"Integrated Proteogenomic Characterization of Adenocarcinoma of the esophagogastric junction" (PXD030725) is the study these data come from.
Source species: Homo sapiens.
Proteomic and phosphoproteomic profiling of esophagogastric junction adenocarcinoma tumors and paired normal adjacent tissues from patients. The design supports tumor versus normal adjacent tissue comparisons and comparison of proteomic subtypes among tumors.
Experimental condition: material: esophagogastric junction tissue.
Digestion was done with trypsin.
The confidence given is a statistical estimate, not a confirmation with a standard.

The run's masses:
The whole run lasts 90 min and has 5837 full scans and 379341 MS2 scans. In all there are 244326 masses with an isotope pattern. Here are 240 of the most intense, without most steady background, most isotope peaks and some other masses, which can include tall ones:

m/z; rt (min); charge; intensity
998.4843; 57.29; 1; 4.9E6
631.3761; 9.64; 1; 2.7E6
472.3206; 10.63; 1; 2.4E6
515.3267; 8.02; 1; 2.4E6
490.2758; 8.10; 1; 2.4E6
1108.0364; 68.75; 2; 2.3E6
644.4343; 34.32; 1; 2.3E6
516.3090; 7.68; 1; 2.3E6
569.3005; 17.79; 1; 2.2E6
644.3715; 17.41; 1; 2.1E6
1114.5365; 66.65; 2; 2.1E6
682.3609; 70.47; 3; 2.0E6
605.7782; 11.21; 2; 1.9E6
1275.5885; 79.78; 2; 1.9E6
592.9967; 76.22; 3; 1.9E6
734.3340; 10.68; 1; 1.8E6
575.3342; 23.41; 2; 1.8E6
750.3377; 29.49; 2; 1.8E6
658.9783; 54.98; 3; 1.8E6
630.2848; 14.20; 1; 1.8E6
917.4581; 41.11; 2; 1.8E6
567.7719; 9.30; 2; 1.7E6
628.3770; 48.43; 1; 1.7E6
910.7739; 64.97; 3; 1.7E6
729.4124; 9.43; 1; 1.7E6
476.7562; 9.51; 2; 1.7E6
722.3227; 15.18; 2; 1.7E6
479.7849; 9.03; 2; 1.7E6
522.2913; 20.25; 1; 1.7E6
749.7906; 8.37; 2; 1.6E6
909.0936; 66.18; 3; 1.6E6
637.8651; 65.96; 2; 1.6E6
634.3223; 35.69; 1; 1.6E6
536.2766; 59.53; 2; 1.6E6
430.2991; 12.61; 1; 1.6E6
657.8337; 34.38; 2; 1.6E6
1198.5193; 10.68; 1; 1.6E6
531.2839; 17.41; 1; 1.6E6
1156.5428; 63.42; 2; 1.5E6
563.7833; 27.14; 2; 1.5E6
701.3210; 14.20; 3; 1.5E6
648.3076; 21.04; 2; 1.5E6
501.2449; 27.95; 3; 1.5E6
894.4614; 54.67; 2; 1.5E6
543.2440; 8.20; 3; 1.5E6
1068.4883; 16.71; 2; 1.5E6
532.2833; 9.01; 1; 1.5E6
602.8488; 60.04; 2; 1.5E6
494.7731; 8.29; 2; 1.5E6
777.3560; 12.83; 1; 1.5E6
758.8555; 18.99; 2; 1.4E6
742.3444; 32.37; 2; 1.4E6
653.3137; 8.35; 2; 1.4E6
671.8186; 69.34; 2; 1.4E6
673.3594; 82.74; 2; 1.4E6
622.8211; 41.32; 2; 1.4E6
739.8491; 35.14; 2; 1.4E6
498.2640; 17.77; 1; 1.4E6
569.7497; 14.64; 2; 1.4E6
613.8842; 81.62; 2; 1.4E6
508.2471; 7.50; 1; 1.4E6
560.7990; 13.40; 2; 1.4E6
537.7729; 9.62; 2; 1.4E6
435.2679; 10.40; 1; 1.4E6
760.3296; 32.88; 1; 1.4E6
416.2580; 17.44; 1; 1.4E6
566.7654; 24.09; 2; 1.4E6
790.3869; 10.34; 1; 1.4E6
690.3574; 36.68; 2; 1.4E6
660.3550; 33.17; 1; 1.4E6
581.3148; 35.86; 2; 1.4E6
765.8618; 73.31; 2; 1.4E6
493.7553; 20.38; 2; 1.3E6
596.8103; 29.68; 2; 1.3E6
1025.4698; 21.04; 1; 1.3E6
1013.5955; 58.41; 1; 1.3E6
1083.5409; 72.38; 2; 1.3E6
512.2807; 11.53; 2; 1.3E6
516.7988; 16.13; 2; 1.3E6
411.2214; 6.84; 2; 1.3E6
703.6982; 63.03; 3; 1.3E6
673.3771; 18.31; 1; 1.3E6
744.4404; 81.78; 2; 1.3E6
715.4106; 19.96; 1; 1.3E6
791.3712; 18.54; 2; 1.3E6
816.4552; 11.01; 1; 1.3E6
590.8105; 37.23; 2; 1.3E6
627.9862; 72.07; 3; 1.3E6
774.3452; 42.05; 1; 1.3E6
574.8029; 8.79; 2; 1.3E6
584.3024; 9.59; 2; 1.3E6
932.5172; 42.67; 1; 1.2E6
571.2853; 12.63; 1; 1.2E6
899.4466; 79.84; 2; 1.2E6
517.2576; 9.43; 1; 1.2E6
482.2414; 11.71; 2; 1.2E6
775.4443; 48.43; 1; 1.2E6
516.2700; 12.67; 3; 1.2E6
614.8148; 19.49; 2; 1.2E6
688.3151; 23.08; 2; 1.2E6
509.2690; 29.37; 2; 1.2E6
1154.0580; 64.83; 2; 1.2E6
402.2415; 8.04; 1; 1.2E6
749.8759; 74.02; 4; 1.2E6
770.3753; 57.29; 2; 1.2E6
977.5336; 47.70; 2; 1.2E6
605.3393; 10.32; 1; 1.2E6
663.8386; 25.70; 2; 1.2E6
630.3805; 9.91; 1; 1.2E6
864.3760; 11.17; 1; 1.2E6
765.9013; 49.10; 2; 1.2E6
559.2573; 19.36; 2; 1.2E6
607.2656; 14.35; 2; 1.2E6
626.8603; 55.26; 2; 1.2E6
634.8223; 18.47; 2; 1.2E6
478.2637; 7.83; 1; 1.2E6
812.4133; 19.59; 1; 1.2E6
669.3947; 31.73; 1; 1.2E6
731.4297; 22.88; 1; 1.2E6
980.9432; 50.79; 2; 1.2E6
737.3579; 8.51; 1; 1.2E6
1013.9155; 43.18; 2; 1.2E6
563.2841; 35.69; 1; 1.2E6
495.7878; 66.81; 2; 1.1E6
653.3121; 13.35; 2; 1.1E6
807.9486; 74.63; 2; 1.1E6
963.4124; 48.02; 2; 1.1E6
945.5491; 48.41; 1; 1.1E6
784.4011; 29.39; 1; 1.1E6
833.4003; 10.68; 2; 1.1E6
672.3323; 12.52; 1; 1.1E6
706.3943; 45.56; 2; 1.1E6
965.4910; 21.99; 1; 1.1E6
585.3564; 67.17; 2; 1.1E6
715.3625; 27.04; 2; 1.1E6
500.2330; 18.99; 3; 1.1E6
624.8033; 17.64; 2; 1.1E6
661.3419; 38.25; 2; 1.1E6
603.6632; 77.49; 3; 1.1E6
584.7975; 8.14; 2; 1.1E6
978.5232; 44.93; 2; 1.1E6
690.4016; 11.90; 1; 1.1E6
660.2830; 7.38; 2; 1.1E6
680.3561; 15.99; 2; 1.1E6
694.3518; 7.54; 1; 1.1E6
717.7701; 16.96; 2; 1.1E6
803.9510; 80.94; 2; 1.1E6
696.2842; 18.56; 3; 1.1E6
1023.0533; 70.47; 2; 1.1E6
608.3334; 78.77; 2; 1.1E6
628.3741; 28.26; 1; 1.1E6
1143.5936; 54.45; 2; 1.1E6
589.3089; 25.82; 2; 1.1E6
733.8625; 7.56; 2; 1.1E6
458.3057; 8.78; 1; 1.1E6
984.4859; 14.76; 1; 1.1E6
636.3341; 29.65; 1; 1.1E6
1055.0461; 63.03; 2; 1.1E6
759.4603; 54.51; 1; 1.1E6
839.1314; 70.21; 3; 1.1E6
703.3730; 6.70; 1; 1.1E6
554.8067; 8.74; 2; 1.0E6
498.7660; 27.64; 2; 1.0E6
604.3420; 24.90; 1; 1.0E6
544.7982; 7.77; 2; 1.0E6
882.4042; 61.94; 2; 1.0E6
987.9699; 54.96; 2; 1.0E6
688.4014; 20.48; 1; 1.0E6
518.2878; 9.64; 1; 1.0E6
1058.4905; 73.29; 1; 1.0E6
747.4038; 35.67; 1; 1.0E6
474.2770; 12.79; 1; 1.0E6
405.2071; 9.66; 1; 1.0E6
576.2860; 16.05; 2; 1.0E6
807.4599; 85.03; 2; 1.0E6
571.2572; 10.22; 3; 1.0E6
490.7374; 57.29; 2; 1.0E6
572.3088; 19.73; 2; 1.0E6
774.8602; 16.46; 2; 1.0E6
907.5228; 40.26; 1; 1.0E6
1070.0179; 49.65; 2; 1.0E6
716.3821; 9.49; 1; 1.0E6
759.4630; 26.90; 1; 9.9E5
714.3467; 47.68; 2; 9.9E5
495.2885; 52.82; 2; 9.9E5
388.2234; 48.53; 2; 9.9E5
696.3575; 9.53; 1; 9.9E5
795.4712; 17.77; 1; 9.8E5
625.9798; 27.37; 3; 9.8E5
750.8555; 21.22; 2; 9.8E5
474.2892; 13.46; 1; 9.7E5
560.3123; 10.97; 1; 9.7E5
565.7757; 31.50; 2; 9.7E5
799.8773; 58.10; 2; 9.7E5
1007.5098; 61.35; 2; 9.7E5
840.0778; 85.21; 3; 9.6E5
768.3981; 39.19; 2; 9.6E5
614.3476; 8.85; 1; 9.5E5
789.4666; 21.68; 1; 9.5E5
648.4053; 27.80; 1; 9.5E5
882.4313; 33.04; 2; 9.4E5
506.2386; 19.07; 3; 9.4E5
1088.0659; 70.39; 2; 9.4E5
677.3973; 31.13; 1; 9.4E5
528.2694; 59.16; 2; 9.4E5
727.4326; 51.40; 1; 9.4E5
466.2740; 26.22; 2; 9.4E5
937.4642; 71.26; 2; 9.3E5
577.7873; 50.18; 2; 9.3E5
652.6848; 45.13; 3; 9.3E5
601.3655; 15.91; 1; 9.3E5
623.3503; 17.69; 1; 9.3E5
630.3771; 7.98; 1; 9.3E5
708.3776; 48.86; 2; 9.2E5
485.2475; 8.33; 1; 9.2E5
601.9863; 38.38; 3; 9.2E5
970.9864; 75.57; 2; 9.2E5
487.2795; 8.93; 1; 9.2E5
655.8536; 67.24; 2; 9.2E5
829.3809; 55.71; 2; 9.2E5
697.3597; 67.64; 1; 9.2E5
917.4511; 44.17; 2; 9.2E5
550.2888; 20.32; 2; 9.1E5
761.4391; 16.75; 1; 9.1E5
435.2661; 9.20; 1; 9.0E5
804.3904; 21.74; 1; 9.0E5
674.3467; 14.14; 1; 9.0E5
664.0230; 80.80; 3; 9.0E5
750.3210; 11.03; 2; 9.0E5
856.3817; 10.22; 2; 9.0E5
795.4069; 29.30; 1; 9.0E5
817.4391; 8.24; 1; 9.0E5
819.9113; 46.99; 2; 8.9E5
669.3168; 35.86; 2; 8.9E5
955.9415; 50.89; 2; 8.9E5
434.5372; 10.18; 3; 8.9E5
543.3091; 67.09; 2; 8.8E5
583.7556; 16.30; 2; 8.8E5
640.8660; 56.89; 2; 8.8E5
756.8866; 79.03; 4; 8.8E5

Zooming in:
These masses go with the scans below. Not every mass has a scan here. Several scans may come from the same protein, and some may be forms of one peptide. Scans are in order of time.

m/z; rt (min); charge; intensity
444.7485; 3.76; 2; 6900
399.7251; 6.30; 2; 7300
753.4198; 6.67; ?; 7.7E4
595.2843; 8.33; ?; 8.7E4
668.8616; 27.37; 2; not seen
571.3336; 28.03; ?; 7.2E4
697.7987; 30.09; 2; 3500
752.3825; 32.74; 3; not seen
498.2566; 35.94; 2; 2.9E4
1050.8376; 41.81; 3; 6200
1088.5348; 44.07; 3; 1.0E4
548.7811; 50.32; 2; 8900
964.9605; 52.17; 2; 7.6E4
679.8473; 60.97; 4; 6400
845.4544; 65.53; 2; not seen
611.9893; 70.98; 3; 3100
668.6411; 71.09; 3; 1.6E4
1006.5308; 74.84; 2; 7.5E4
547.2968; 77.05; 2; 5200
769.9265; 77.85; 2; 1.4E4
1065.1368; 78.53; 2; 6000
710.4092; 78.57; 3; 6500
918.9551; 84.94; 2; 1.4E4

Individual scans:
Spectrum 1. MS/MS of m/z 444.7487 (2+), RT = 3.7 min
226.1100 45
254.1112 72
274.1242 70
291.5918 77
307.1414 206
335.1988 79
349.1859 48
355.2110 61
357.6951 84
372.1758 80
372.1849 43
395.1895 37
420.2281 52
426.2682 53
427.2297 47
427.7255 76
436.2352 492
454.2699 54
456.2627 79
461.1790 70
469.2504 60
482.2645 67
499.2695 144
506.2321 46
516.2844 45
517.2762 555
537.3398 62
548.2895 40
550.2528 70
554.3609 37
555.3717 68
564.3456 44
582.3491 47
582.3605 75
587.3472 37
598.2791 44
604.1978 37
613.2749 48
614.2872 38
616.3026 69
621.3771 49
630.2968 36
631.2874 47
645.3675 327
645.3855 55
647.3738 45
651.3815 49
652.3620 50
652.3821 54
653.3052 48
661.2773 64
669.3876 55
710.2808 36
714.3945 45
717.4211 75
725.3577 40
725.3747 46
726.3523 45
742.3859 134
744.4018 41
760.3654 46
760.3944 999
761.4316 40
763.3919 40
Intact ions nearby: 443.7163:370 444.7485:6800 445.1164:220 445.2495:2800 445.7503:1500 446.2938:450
Peak labels: 760.3944 = y6; 517.2762 = y4; 436.2352 = prec-NH3++; 645.3675 = y5; 307.1414 = y2; 499.2695 = y4-H2O; 742.3859 = b6; 582.3605 = b5; 420.2281 = y3; 714.3945 = a6; 564.3456 = b5-H2O; 372.1849 = y6-NH3++; 725.3577 = b6-NH3; 554.3609 = a5
Putative IDs:
1) KDKPLC(cam)K 0.99

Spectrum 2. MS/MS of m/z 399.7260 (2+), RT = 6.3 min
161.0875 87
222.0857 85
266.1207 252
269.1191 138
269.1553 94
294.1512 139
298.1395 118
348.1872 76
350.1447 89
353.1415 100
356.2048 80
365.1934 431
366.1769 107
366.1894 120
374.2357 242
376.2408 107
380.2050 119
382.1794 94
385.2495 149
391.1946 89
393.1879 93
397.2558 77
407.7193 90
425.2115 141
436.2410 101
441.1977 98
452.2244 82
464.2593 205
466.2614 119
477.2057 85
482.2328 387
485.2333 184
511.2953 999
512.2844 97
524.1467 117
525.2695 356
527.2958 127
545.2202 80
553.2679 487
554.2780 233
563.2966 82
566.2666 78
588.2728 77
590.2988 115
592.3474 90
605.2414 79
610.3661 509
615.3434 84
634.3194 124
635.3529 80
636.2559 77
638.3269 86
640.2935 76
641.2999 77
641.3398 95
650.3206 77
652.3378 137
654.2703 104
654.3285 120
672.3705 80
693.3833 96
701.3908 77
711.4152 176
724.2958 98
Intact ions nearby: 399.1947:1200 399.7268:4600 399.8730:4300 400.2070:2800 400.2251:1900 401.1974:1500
Peak labels: 511.2953 = y5; 610.3661 = y6; 553.2679 = b6; 365.1934 = int. VHGA; 482.2328 = b5; 266.1207 = int. HGA; 374.2357 = y4; 711.4152 = y7; 425.2115 = b4; 652.3378 = b7; 634.3194 = b7-H2O; 356.2048 = y7++
Putative IDs:
1) STVHGAVK 0.99

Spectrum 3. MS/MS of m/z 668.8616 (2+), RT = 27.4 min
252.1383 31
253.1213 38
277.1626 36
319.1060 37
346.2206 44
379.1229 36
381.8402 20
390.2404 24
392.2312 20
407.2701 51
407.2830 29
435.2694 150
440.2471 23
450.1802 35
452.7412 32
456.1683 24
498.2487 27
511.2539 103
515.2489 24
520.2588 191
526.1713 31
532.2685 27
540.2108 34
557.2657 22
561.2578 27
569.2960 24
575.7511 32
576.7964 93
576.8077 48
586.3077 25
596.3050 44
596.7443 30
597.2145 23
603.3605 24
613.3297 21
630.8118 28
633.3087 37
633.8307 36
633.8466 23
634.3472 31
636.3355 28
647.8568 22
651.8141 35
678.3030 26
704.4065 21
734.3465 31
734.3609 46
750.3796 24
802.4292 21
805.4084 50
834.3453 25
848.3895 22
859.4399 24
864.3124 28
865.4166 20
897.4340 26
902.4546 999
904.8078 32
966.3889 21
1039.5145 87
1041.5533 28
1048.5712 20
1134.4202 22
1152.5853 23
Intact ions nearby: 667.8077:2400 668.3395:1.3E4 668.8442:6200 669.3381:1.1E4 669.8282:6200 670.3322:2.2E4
Peak labels: 902.4546 = y8; 520.2588 = y9++; 435.2694 = b4; 511.2539 = y9-H2O++; 1039.5145 = y9; 805.4084 = y7; 576.8077 = y10++; 734.3609 = y6; 633.3087 = y5; 532.2685 = y4; 515.2489 = y4-NH3; 603.3605 = b6; 1152.5853 = y10; 704.4065 = b7
Putative IDs:
1) ALIHPATTLEDR 0.99

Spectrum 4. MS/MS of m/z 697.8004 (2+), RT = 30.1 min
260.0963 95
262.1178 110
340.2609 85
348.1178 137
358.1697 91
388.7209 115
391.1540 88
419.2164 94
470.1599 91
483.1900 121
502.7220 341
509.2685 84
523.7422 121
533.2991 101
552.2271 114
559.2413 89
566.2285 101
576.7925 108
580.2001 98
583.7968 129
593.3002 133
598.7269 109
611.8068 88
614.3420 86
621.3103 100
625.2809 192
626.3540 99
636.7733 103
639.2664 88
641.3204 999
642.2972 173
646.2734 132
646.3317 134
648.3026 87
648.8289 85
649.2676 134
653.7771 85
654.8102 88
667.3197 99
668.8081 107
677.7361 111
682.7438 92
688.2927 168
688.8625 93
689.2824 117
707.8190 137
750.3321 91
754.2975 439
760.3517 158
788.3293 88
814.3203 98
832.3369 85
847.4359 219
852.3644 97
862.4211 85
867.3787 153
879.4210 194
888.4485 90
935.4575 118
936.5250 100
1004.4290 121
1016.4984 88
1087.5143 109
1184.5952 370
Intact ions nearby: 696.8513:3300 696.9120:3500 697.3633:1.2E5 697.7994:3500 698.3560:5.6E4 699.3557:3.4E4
Peak labels: 754.2975 = y6; 502.7220 = y8++; 867.3787 = y7; 1004.4290 = y8; 689.2824 = prec-NH3++; 552.2271 = y4; 262.1178 = b2; 391.1540 = b3; 639.2664 = y5
Putative IDs:
1) NFEHLN(deam)SDFDR 0.98

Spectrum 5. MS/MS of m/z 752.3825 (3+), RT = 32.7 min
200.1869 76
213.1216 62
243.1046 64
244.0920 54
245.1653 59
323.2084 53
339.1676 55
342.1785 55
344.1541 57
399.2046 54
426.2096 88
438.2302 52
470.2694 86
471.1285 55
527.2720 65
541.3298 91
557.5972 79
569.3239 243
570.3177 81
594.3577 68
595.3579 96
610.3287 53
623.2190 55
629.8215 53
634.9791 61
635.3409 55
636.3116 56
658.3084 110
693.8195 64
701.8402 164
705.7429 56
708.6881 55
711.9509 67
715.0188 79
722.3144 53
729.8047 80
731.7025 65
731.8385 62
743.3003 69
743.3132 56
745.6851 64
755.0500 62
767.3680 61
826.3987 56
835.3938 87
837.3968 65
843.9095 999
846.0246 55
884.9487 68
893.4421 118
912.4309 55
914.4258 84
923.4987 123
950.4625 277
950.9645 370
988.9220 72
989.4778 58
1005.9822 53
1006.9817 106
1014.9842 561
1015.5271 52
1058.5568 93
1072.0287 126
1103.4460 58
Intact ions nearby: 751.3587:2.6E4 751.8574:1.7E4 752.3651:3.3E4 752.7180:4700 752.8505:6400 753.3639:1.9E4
Peak labels: 843.9095 = y17++; 1014.9842 = y20++; 950.9645 = y19++ iso1; 950.4625 = y19++; 569.3239 = b5; 701.8402 = y14++; 893.4421 = y18++; 541.3298 = a5; 835.3938 = y17-NH3++; 594.3577 = y6; 731.8385 = b14++; 767.3680 = b15++; 636.3116 = y13-NH3++; 244.0920 = int. EN; 1005.9822 = y20-H2O++
Putative IDs:
1) LLENVGQVNEHDGGAQPGPVPK 0.90

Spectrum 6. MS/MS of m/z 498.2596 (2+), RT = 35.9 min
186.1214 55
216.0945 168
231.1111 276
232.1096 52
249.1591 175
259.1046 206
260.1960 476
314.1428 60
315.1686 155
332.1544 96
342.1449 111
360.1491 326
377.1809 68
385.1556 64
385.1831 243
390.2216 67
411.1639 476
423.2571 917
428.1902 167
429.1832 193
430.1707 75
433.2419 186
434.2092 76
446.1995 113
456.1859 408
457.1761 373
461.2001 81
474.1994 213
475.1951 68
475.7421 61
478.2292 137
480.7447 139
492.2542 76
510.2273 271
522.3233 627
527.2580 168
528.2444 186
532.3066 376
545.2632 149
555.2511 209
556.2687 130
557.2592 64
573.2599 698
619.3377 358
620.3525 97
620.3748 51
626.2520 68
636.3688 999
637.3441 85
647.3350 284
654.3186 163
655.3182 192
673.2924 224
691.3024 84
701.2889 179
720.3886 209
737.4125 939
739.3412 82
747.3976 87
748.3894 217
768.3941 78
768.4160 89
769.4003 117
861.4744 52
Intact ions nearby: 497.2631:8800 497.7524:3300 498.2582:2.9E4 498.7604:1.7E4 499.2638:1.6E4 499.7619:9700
Peak labels: 636.3688 = y5; 737.4125 = y6; 423.2571 = y3; 573.2599 = b5; 522.3233 = y4; 260.1960 = y2; 456.1859 = b4-H2O; 457.1761 = b4-NH3; 619.3377 = y5-NH3; 360.1491 = b3; 231.1111 = a2; 474.1994 = b4; 555.2511 = b5-H2O; 720.3886 = y6-NH3; 259.1046 = b2; 216.0945 = int. TN; 545.2632 = a5; 446.1995 = a4; 342.1449 = b3-H2O; 332.1544 = a3; 377.1809 = int. NVY
Putative IDs:
1) (pyro)-EFTNVYIK 0.75
2) other 0.25

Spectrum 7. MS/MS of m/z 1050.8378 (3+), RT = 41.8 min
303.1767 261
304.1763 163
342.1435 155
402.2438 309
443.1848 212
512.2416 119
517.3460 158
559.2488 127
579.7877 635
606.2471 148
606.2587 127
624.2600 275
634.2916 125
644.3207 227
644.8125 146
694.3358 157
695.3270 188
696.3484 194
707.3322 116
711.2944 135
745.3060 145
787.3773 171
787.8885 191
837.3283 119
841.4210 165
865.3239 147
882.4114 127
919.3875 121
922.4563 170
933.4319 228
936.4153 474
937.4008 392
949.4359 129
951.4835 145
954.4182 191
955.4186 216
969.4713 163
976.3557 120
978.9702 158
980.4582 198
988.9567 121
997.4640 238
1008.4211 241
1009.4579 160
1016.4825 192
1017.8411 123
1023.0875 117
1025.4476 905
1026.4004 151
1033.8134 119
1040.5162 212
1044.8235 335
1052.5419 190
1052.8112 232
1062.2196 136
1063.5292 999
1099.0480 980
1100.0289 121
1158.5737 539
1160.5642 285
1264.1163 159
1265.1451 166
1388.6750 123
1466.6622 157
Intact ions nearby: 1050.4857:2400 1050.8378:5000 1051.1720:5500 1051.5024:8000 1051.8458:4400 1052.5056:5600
Peak labels: 1063.5292 = y20++; 1099.0480 = y21++; 1025.4476 = b11; 579.7877 = y10++; 1158.5737 = y10; 1044.8235 = prec-H2O+++; 402.2438 = y3; 624.2600 = b6; 303.1767 = y2; 1008.4211 = b11-NH3; 955.4186 = b10 iso1; 443.1848 = b5-H2O; 954.4182 = b10; 922.4563 = y17++; 1264.1163 = y25++; 694.3358 = y12++; 342.1435 = b4-H2O; 606.2471 = b6-H2O; 711.2944 = b7; 837.3283 = b9-H2O
Putative IDs:
1) SNSATYSGSVAPANSALGQTQPSDQDTLVQR 0.90

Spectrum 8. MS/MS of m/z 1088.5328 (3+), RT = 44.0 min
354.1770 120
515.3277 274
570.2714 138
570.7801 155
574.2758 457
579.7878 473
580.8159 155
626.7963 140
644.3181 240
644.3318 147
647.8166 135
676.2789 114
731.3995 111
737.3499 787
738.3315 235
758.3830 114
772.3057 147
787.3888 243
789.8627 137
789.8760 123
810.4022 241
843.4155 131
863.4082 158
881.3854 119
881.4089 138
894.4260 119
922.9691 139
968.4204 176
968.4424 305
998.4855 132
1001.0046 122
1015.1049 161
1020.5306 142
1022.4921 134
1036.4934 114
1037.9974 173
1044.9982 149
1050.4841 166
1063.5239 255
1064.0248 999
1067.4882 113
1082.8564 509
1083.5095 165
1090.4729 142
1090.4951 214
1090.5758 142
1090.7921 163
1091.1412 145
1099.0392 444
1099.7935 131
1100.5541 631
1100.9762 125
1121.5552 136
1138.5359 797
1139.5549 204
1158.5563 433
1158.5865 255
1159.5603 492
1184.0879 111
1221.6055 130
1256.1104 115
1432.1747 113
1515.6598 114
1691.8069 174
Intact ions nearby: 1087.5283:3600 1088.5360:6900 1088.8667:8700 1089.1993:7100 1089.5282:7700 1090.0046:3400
Against scan 7, the neutral mass is about 113.09 Da heavier. The peaks in common include scan 7's y10, y10++, y20++ and y21++. Shifted by that mass: scan 7's b6 to 737.3499 (b7 here), b10 to 1067.4882 (b11 here), b11 to 1138.5359 (b12 here), y3 to 515.3277 (y4 here).
Peak labels: 1138.5359 = b12; 737.3499 = b7; 1082.8564 = prec-NH3+++; 579.7878 = y10++; 574.2758 = b6; 1099.0392 = y21++; 968.4424 = b10; 515.3277 = y4; 1063.5239 = y20++; 1158.5865 = y10; 1139.5549 = y22-H2O++; 1691.8069 = b18; 1050.4841 = b11-NH3; 570.7801 = y10-H2O++; 881.4089 = b9; 843.4155 = y15++; 354.1770 = int. APAN; 758.3830 = y13++; 1067.4882 = b11; 731.3995 = y6
Putative IDs:
1) ISNSATYSGSVAPANSALGQTQPSDQDTLVQR 0.90

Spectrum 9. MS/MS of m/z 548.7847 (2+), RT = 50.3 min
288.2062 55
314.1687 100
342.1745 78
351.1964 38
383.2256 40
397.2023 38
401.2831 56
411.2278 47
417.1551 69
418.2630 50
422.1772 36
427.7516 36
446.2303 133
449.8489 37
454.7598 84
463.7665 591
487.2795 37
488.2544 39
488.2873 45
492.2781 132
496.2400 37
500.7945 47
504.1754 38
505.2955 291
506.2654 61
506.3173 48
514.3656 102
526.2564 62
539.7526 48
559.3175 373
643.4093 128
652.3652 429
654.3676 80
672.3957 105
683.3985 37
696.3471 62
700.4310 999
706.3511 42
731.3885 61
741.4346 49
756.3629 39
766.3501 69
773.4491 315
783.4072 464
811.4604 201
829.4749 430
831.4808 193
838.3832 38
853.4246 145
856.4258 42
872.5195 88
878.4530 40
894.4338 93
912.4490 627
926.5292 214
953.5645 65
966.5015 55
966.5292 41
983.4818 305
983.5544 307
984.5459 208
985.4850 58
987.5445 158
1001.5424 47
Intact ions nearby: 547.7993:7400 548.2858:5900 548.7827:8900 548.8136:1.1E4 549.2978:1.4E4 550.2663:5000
Peak labels: 912.4490 = y8; 783.4072 = y7; 652.3652 = y6; 983.4818 = y9; 505.2955 = y5; 314.1687 = b3; 894.4338 = y8-H2O; 766.3501 = b7; 418.2630 = y4; 487.2795 = y5-H2O
Putative IDs:
1) LAEMFSSLAK 0.99

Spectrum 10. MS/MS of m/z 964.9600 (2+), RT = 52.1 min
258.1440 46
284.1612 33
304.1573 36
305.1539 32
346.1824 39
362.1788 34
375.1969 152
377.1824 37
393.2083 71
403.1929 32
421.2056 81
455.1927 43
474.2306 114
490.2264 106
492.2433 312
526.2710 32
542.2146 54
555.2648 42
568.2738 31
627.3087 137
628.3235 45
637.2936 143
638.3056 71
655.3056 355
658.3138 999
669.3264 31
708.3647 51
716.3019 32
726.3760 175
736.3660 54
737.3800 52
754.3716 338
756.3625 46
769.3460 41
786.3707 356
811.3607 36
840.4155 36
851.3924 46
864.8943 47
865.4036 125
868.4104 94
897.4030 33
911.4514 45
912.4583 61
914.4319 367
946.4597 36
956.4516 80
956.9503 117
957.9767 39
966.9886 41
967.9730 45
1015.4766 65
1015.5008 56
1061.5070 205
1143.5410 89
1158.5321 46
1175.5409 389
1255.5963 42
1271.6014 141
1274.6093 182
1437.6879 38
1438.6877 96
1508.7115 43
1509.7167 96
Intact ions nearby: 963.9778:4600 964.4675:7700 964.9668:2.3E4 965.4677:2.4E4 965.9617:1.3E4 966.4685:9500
Peak labels: 658.3138 = y6; 1175.5409 = y10; 914.4319 = y8; 786.3707 = y7; 655.3056 = b6; 754.3716 = b7; 492.2433 = b5; 1061.5070 = y9; 1274.6093 = y11; 726.3760 = a7; 375.1969 = y3; 637.2936 = b6-H2O; 1271.6014 = b11; 627.3087 = a6; 956.9503 = prec-NH3++ iso1; 474.2306 = b5-H2O; 490.2264 = y4; 868.4104 = b8; 1143.5410 = b10; 421.2056 = b4; 956.4516 = prec-NH3++; 393.2083 = a4; 1015.4766 = b9; 736.3660 = b7-H2O; 864.8943 = y15++; 258.1440 = b3; 851.3924 = b8-NH3; 1508.7115 = y13; 455.1927 = int. GYAY; 769.3460 = y7-NH3; 377.1824 = int. YVN; 304.1573 = y2; 897.4030 = y8-NH3; 403.1929 = b4-H2O
Putative IDs:
1) SLGYAYVNFQQPADAER 0.99

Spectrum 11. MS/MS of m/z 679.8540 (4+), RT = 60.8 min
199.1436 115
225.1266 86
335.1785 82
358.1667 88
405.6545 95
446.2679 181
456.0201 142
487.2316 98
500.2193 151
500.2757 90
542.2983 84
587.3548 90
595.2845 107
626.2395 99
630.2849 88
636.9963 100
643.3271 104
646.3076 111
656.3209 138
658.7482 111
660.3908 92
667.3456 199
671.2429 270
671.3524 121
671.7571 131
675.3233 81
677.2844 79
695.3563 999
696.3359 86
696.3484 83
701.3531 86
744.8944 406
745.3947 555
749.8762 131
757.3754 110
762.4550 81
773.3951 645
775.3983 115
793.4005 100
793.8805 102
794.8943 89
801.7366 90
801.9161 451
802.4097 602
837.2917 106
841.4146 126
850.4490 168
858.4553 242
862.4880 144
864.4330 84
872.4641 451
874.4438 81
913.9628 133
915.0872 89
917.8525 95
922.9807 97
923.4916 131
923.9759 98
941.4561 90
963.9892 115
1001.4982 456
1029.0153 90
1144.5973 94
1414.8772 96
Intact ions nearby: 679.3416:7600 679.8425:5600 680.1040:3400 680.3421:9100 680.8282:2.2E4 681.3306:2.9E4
Peak labels: 695.3563 = y13++; 773.3951 = b7; 745.3947 = y14++ iso1; 1001.4982 = b9; 801.9161 = y15++; 872.4641 = b8; 744.8944 = y14++; 858.4553 = y16++; 446.2679 = y4; 862.4880 = y8; 656.3209 = b6-H2O; 913.9628 = y17-H2O++; 199.1436 = int. VV; 963.9892 = y18-NH3++; 793.4005 = y15-NH3++; 487.2316 = int. FHTT; 922.9807 = y17++; 660.3908 = y6; 500.2757 = y9++; 1029.0153 = b19++
Putative IDs:
1) RPTMSTVVELNVGGEFHTTTLGTLR 0.90

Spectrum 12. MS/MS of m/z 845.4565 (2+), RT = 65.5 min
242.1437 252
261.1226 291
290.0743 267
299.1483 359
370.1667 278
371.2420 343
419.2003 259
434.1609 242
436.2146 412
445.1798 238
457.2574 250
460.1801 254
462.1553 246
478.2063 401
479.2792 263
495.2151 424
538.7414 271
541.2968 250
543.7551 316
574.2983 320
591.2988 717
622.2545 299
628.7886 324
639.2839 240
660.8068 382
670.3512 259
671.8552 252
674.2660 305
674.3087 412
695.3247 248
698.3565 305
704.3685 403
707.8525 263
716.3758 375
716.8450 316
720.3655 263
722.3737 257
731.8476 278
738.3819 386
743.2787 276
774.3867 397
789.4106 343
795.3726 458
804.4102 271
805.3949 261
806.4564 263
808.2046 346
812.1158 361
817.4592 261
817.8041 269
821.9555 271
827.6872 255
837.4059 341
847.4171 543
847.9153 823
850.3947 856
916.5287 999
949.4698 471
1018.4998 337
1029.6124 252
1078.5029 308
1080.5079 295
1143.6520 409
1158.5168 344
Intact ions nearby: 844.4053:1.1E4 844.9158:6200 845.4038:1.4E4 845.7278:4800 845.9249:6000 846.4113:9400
Peak labels: 916.5287 = y8; 591.2988 = y5; 1143.6520 = y10; 704.3685 = y6; 478.2063 = y4; 774.3867 = b7; 261.1226 = b2; 817.4592 = y7; 419.2003 = b4; 1029.6124 = y9
Putative IDs:
1) M(ox)LASQNIVIILC(cam)GNK 0.99

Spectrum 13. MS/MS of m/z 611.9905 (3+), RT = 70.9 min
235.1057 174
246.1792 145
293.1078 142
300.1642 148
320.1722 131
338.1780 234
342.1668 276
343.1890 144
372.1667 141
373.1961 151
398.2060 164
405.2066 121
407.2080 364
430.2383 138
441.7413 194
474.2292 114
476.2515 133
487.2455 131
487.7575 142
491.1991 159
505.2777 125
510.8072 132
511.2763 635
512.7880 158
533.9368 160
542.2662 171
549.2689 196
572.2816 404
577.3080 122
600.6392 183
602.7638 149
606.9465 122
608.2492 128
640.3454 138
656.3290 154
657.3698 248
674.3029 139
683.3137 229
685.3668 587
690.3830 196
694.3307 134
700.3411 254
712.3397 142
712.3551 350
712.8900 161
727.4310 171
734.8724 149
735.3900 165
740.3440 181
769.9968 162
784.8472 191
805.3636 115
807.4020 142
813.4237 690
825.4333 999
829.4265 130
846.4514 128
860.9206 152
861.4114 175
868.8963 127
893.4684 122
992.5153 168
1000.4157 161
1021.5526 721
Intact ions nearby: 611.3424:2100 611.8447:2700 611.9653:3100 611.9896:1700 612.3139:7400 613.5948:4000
Peak labels: 825.4333 = y7; 1021.5526 = y9; 813.4237 = b7; 511.2763 = y9++; 685.3668 = b6; 572.2816 = b5; 712.3551 = y6; 657.3698 = a6; 338.1780 = b3; 235.1057 = int. FS; 992.5153 = b9-NH3; 398.2060 = b7-H2O++; 343.1890 = b6++; 372.1667 = int. SHF; 694.3307 = y6-H2O; 476.2515 = int. FSLQ; 320.1722 = b3-H2O; 505.2777 = b9++
Putative IDs:
1) LSHFSLQPVLDSLYSK 0.90

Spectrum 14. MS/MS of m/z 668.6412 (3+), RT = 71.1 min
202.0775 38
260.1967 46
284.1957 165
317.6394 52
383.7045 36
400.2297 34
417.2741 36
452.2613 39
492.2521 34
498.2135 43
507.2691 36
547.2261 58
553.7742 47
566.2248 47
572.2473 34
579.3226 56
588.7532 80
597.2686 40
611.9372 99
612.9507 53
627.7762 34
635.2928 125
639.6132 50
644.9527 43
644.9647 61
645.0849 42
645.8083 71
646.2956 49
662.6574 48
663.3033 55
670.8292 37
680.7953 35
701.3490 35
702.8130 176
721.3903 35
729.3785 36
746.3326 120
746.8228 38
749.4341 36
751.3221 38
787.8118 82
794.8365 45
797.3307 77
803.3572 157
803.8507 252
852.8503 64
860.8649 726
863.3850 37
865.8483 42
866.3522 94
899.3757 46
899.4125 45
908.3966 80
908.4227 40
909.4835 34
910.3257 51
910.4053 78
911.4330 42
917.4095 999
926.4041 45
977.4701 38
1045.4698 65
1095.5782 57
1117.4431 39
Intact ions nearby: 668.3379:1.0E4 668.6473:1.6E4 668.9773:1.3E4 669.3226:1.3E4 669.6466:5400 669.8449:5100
Peak labels: 917.4095 = y15++; 860.8649 = y14++; 702.8130 = y11++; 284.1957 = b3; 803.3572 = y13++; 746.3326 = y12++; 611.9372 = y15+++; 588.7532 = y9++; 908.3966 = y15-H2O++; 1045.4698 = y8; 644.9647 = y16+++; 260.1967 = y2; 794.8365 = y13-NH3++; 908.4227 = y7
Putative IDs:
1) AVLDNSDLMHC(cam)LEMDIK 0.99

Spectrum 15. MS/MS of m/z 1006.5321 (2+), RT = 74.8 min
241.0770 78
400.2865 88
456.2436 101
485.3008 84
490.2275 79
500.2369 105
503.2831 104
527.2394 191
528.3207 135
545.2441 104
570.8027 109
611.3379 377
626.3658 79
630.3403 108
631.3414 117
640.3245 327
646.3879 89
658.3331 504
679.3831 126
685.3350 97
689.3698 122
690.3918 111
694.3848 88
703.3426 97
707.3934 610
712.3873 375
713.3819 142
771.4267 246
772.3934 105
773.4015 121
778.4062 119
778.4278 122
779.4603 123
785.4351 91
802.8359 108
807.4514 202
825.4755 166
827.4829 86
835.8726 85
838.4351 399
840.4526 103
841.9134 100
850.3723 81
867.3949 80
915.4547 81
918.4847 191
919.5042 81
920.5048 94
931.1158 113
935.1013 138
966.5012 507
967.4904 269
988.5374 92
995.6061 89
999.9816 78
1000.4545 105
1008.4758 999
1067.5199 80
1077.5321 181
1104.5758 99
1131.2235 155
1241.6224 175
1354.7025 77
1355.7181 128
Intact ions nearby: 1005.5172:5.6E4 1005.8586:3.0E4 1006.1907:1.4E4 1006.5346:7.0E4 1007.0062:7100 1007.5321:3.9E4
Peak labels: 966.5012 = y11; 658.3331 = b6; 838.4351 = y9; 640.3245 = b6-H2O; 771.4267 = b7; 527.2394 = b5-H2O; 918.4847 = b8; 1077.5321 = y12-NH3; 1241.6224 = y13; 630.3403 = a6; 545.2441 = b5; 1354.7025 = y14
Putative IDs:
1) LSDQTILFQGAGEAALGIAH 0.80
2) other 0.20

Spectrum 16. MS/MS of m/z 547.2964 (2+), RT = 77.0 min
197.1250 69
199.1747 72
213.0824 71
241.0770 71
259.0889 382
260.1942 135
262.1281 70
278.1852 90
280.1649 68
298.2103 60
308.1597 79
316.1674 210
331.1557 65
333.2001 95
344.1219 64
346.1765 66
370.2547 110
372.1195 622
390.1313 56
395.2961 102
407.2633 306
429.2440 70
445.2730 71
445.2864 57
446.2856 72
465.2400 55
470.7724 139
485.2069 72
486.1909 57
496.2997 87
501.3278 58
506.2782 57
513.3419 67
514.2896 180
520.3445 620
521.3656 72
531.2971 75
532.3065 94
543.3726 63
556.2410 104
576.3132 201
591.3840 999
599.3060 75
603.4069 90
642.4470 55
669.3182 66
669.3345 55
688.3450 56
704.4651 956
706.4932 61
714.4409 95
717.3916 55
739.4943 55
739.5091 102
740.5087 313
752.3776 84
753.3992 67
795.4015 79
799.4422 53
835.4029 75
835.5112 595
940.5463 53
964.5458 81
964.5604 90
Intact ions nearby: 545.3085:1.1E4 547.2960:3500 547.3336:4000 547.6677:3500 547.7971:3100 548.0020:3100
Peak labels: 591.3840 = y5; 704.4651 = y6; 372.1195 = b3-H2O; 520.3445 = y4; 835.5112 = y7; 259.0889 = b2; 407.2633 = y3; 316.1674 = int. MLA; 260.1942 = y2; 556.2410 = b5-H2O; 964.5604 = y8; 485.2069 = b4-H2O; 298.2103 = int. LAL; 390.1313 = b3; 669.3345 = b6-H2O
Putative IDs:
1) EEMLALFLK 0.99

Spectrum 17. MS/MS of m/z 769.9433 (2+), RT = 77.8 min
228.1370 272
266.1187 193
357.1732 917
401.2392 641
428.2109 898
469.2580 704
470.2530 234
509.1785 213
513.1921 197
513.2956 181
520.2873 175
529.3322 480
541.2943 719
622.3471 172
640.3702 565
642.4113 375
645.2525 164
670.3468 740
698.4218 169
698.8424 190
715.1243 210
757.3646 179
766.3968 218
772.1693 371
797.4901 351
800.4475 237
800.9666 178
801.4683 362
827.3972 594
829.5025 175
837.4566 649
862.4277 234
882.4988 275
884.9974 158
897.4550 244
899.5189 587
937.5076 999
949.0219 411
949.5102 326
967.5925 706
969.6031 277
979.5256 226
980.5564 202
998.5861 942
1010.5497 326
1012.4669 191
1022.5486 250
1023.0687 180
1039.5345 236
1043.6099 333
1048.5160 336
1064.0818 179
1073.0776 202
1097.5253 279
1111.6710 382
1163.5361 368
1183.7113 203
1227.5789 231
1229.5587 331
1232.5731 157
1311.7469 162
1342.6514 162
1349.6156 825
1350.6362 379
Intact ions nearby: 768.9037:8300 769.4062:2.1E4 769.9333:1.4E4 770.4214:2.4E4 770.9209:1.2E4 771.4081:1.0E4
Peak labels: 998.5861 = y9; 357.1732 = b3; 428.2109 = b4; 541.2943 = b5; 401.2392 = y4; 899.5189 = y8; 640.3702 = b6; 529.3322 = y5; 1111.6710 = y10; 642.4113 = y6; 1010.5497 = b9; 882.4988 = y8-NH3; 228.1370 = b2; 897.4550 = b8; 622.3471 = b6-H2O; 1311.7469 = y12
Putative IDs:
1) NLEAIVQEIKPTAL 0.99

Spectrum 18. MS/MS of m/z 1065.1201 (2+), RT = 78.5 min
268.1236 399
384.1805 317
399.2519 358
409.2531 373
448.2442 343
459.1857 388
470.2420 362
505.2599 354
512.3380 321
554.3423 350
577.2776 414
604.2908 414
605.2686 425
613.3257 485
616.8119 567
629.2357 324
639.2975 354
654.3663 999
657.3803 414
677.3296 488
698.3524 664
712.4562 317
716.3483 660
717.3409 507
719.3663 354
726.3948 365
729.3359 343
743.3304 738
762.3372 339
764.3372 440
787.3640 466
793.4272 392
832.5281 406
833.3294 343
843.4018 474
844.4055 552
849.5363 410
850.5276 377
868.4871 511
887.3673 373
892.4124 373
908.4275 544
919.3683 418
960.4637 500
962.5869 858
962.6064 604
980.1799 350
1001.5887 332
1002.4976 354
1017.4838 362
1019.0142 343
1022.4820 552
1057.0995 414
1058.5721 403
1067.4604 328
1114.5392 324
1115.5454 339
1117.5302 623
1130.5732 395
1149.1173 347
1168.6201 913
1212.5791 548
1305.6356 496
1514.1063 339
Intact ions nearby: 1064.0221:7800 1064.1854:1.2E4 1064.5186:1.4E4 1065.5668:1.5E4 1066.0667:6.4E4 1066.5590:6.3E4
Peak labels: 698.3524 = y7-H2O; 716.3483 = y7; 962.6064 = b9; 844.4055 = y8; 849.5363 = b8; 399.2519 = b4; 448.2442 = y4; 512.3380 = b5; 712.4562 = b7
Putative IDs:
1) VVSLLLSHLPLLQPGNTEAK 0.90

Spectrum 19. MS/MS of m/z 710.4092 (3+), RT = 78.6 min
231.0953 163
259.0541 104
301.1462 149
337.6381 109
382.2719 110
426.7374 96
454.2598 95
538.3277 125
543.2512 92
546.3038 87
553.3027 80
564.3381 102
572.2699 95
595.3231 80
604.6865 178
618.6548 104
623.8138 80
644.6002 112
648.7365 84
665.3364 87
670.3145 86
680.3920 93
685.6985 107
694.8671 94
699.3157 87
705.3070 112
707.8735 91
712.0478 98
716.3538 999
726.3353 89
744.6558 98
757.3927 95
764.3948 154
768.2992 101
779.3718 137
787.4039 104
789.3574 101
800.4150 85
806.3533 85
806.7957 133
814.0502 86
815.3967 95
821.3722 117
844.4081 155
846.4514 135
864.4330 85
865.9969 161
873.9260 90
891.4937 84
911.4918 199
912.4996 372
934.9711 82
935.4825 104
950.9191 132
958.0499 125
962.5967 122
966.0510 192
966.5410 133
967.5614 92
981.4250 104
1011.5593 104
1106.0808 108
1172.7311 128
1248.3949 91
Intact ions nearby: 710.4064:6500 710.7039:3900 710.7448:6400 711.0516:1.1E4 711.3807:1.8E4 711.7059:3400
The same neutral mass as scan 18, in a different charge state and at about the same time. The peaks in common include scan 18's b9, y7 and y8.
Peak labels: 716.3538 = y7; 966.0510 = y18++; 865.9969 = y16++; 844.4081 = y8; 301.1462 = y6-H2O++; 1172.7311 = b11; 962.5967 = b9; 699.3157 = y7-NH3
Putative IDs:
1) VVSLLLSHLPLLQPGNTEAK 0.90

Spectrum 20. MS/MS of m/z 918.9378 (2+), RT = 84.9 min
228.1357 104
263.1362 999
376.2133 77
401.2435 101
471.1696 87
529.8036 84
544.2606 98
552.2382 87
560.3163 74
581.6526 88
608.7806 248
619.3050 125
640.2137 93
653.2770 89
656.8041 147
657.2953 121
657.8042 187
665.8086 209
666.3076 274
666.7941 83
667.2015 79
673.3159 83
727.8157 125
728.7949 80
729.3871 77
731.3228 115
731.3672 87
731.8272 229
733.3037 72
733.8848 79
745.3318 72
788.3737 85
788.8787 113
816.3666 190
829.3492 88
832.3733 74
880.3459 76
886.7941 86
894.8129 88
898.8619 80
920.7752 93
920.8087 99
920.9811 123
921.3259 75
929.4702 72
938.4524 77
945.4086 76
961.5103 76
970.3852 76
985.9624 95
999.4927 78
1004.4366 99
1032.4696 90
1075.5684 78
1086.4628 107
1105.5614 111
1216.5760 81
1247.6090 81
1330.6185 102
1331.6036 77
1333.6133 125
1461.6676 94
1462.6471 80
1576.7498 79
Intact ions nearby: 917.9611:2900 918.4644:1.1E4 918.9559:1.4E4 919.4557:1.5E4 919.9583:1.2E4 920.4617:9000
Peak labels: 263.1362 = y2; 816.3666 = b8; 1086.4628 = b11-NH3; 1330.6185 = b13; 544.2606 = b5; 1461.6676 = b14; 788.3737 = a8; 1216.5760 = b12; 945.4086 = b9; 745.3318 = b7
Putative IDs:
1) VTDIDNSAESAINMLPF 0.99

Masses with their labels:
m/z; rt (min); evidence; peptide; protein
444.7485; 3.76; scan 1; KDKPLC(cam)K; PDLIM5
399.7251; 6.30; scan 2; STVHGAVK; WFS1
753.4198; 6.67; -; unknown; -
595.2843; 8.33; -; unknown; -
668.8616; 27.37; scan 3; ALIHPATTLEDR; SAMD4B
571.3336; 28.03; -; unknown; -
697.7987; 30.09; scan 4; NFEHLN(deam)SDFDR; ME1
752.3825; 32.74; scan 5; LLENVGQVNEHDGGAQPGPVPK; WFS1
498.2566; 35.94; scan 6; (pyro)-EFTNVYIK (uncertain); PABPC1 (or a close relative), if the peptide is right
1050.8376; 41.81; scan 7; SNSATYSGSVAPANSALGQTQPSDQDTLVQR; PDLIM5
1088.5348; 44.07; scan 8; ISNSATYSGSVAPANSALGQTQPSDQDTLVQR; PDLIM5
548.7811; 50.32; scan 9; LAEMFSSLAK; KCTD14
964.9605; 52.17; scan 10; SLGYAYVNFQQPADAER; PABPC1 (or a close relative)
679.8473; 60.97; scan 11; RPTMSTVVELNVGGEFHTTTLGTLR; KCTD14
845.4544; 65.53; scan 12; M(ox)LASQNIVIILC(cam)GNK; RAB4A
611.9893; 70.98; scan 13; LSHFSLQPVLDSLYSK; TUBGCP6
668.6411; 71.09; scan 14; AVLDNSDLMHC(cam)LEMDIK; KCTD14
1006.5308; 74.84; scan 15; LSDQTILFQGAGEAALGIAH (uncertain); ME1, if the peptide is right
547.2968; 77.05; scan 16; EEMLALFLK; GIGYF2
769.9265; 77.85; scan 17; NLEAIVQEIKPTAL; ME1
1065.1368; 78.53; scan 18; VVSLLLSHLPLLQPGNTEAK; SAMD4B
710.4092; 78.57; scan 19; VVSLLLSHLPLLQPGNTEAK; SAMD4B
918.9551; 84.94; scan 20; VTDIDNSAESAINMLPF; WFS1

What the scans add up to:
- Scans 1, 7 and 8: 3 peptides of PDZ and LIM domain protein 5 (PDLIM5, Q96HC4). These scans cover residues 376-407 and 582-588 of its 596 residues.
- Scans 2, 5 and 20: 3 peptides of Wolframin (WFS1, O76024). These scans cover residues 200-221, 709-725 and 869-876 of its 890 residues.
- Scans 3, 18 and 19: 2 peptides of Protein Smaug homolog 2 (SAMD4B, Q5PRF9). These scans cover residues 79-98 and 129-140 of its 694 residues.
- Scans 4 and 17: 2 peptides of NADP-dependent malic enzyme (ME1, P48163). These scans cover residues 61-71 and 363-376 of its 572 residues. Scan 15 may belong here too.
- Scans 9, 11 and 14: 3 peptides of BTB/POZ domain-containing protein KCTD14 (KCTD14, Q9BQ13). These scans cover residues 28-52, 59-68 and 206-222 of its 255 residues.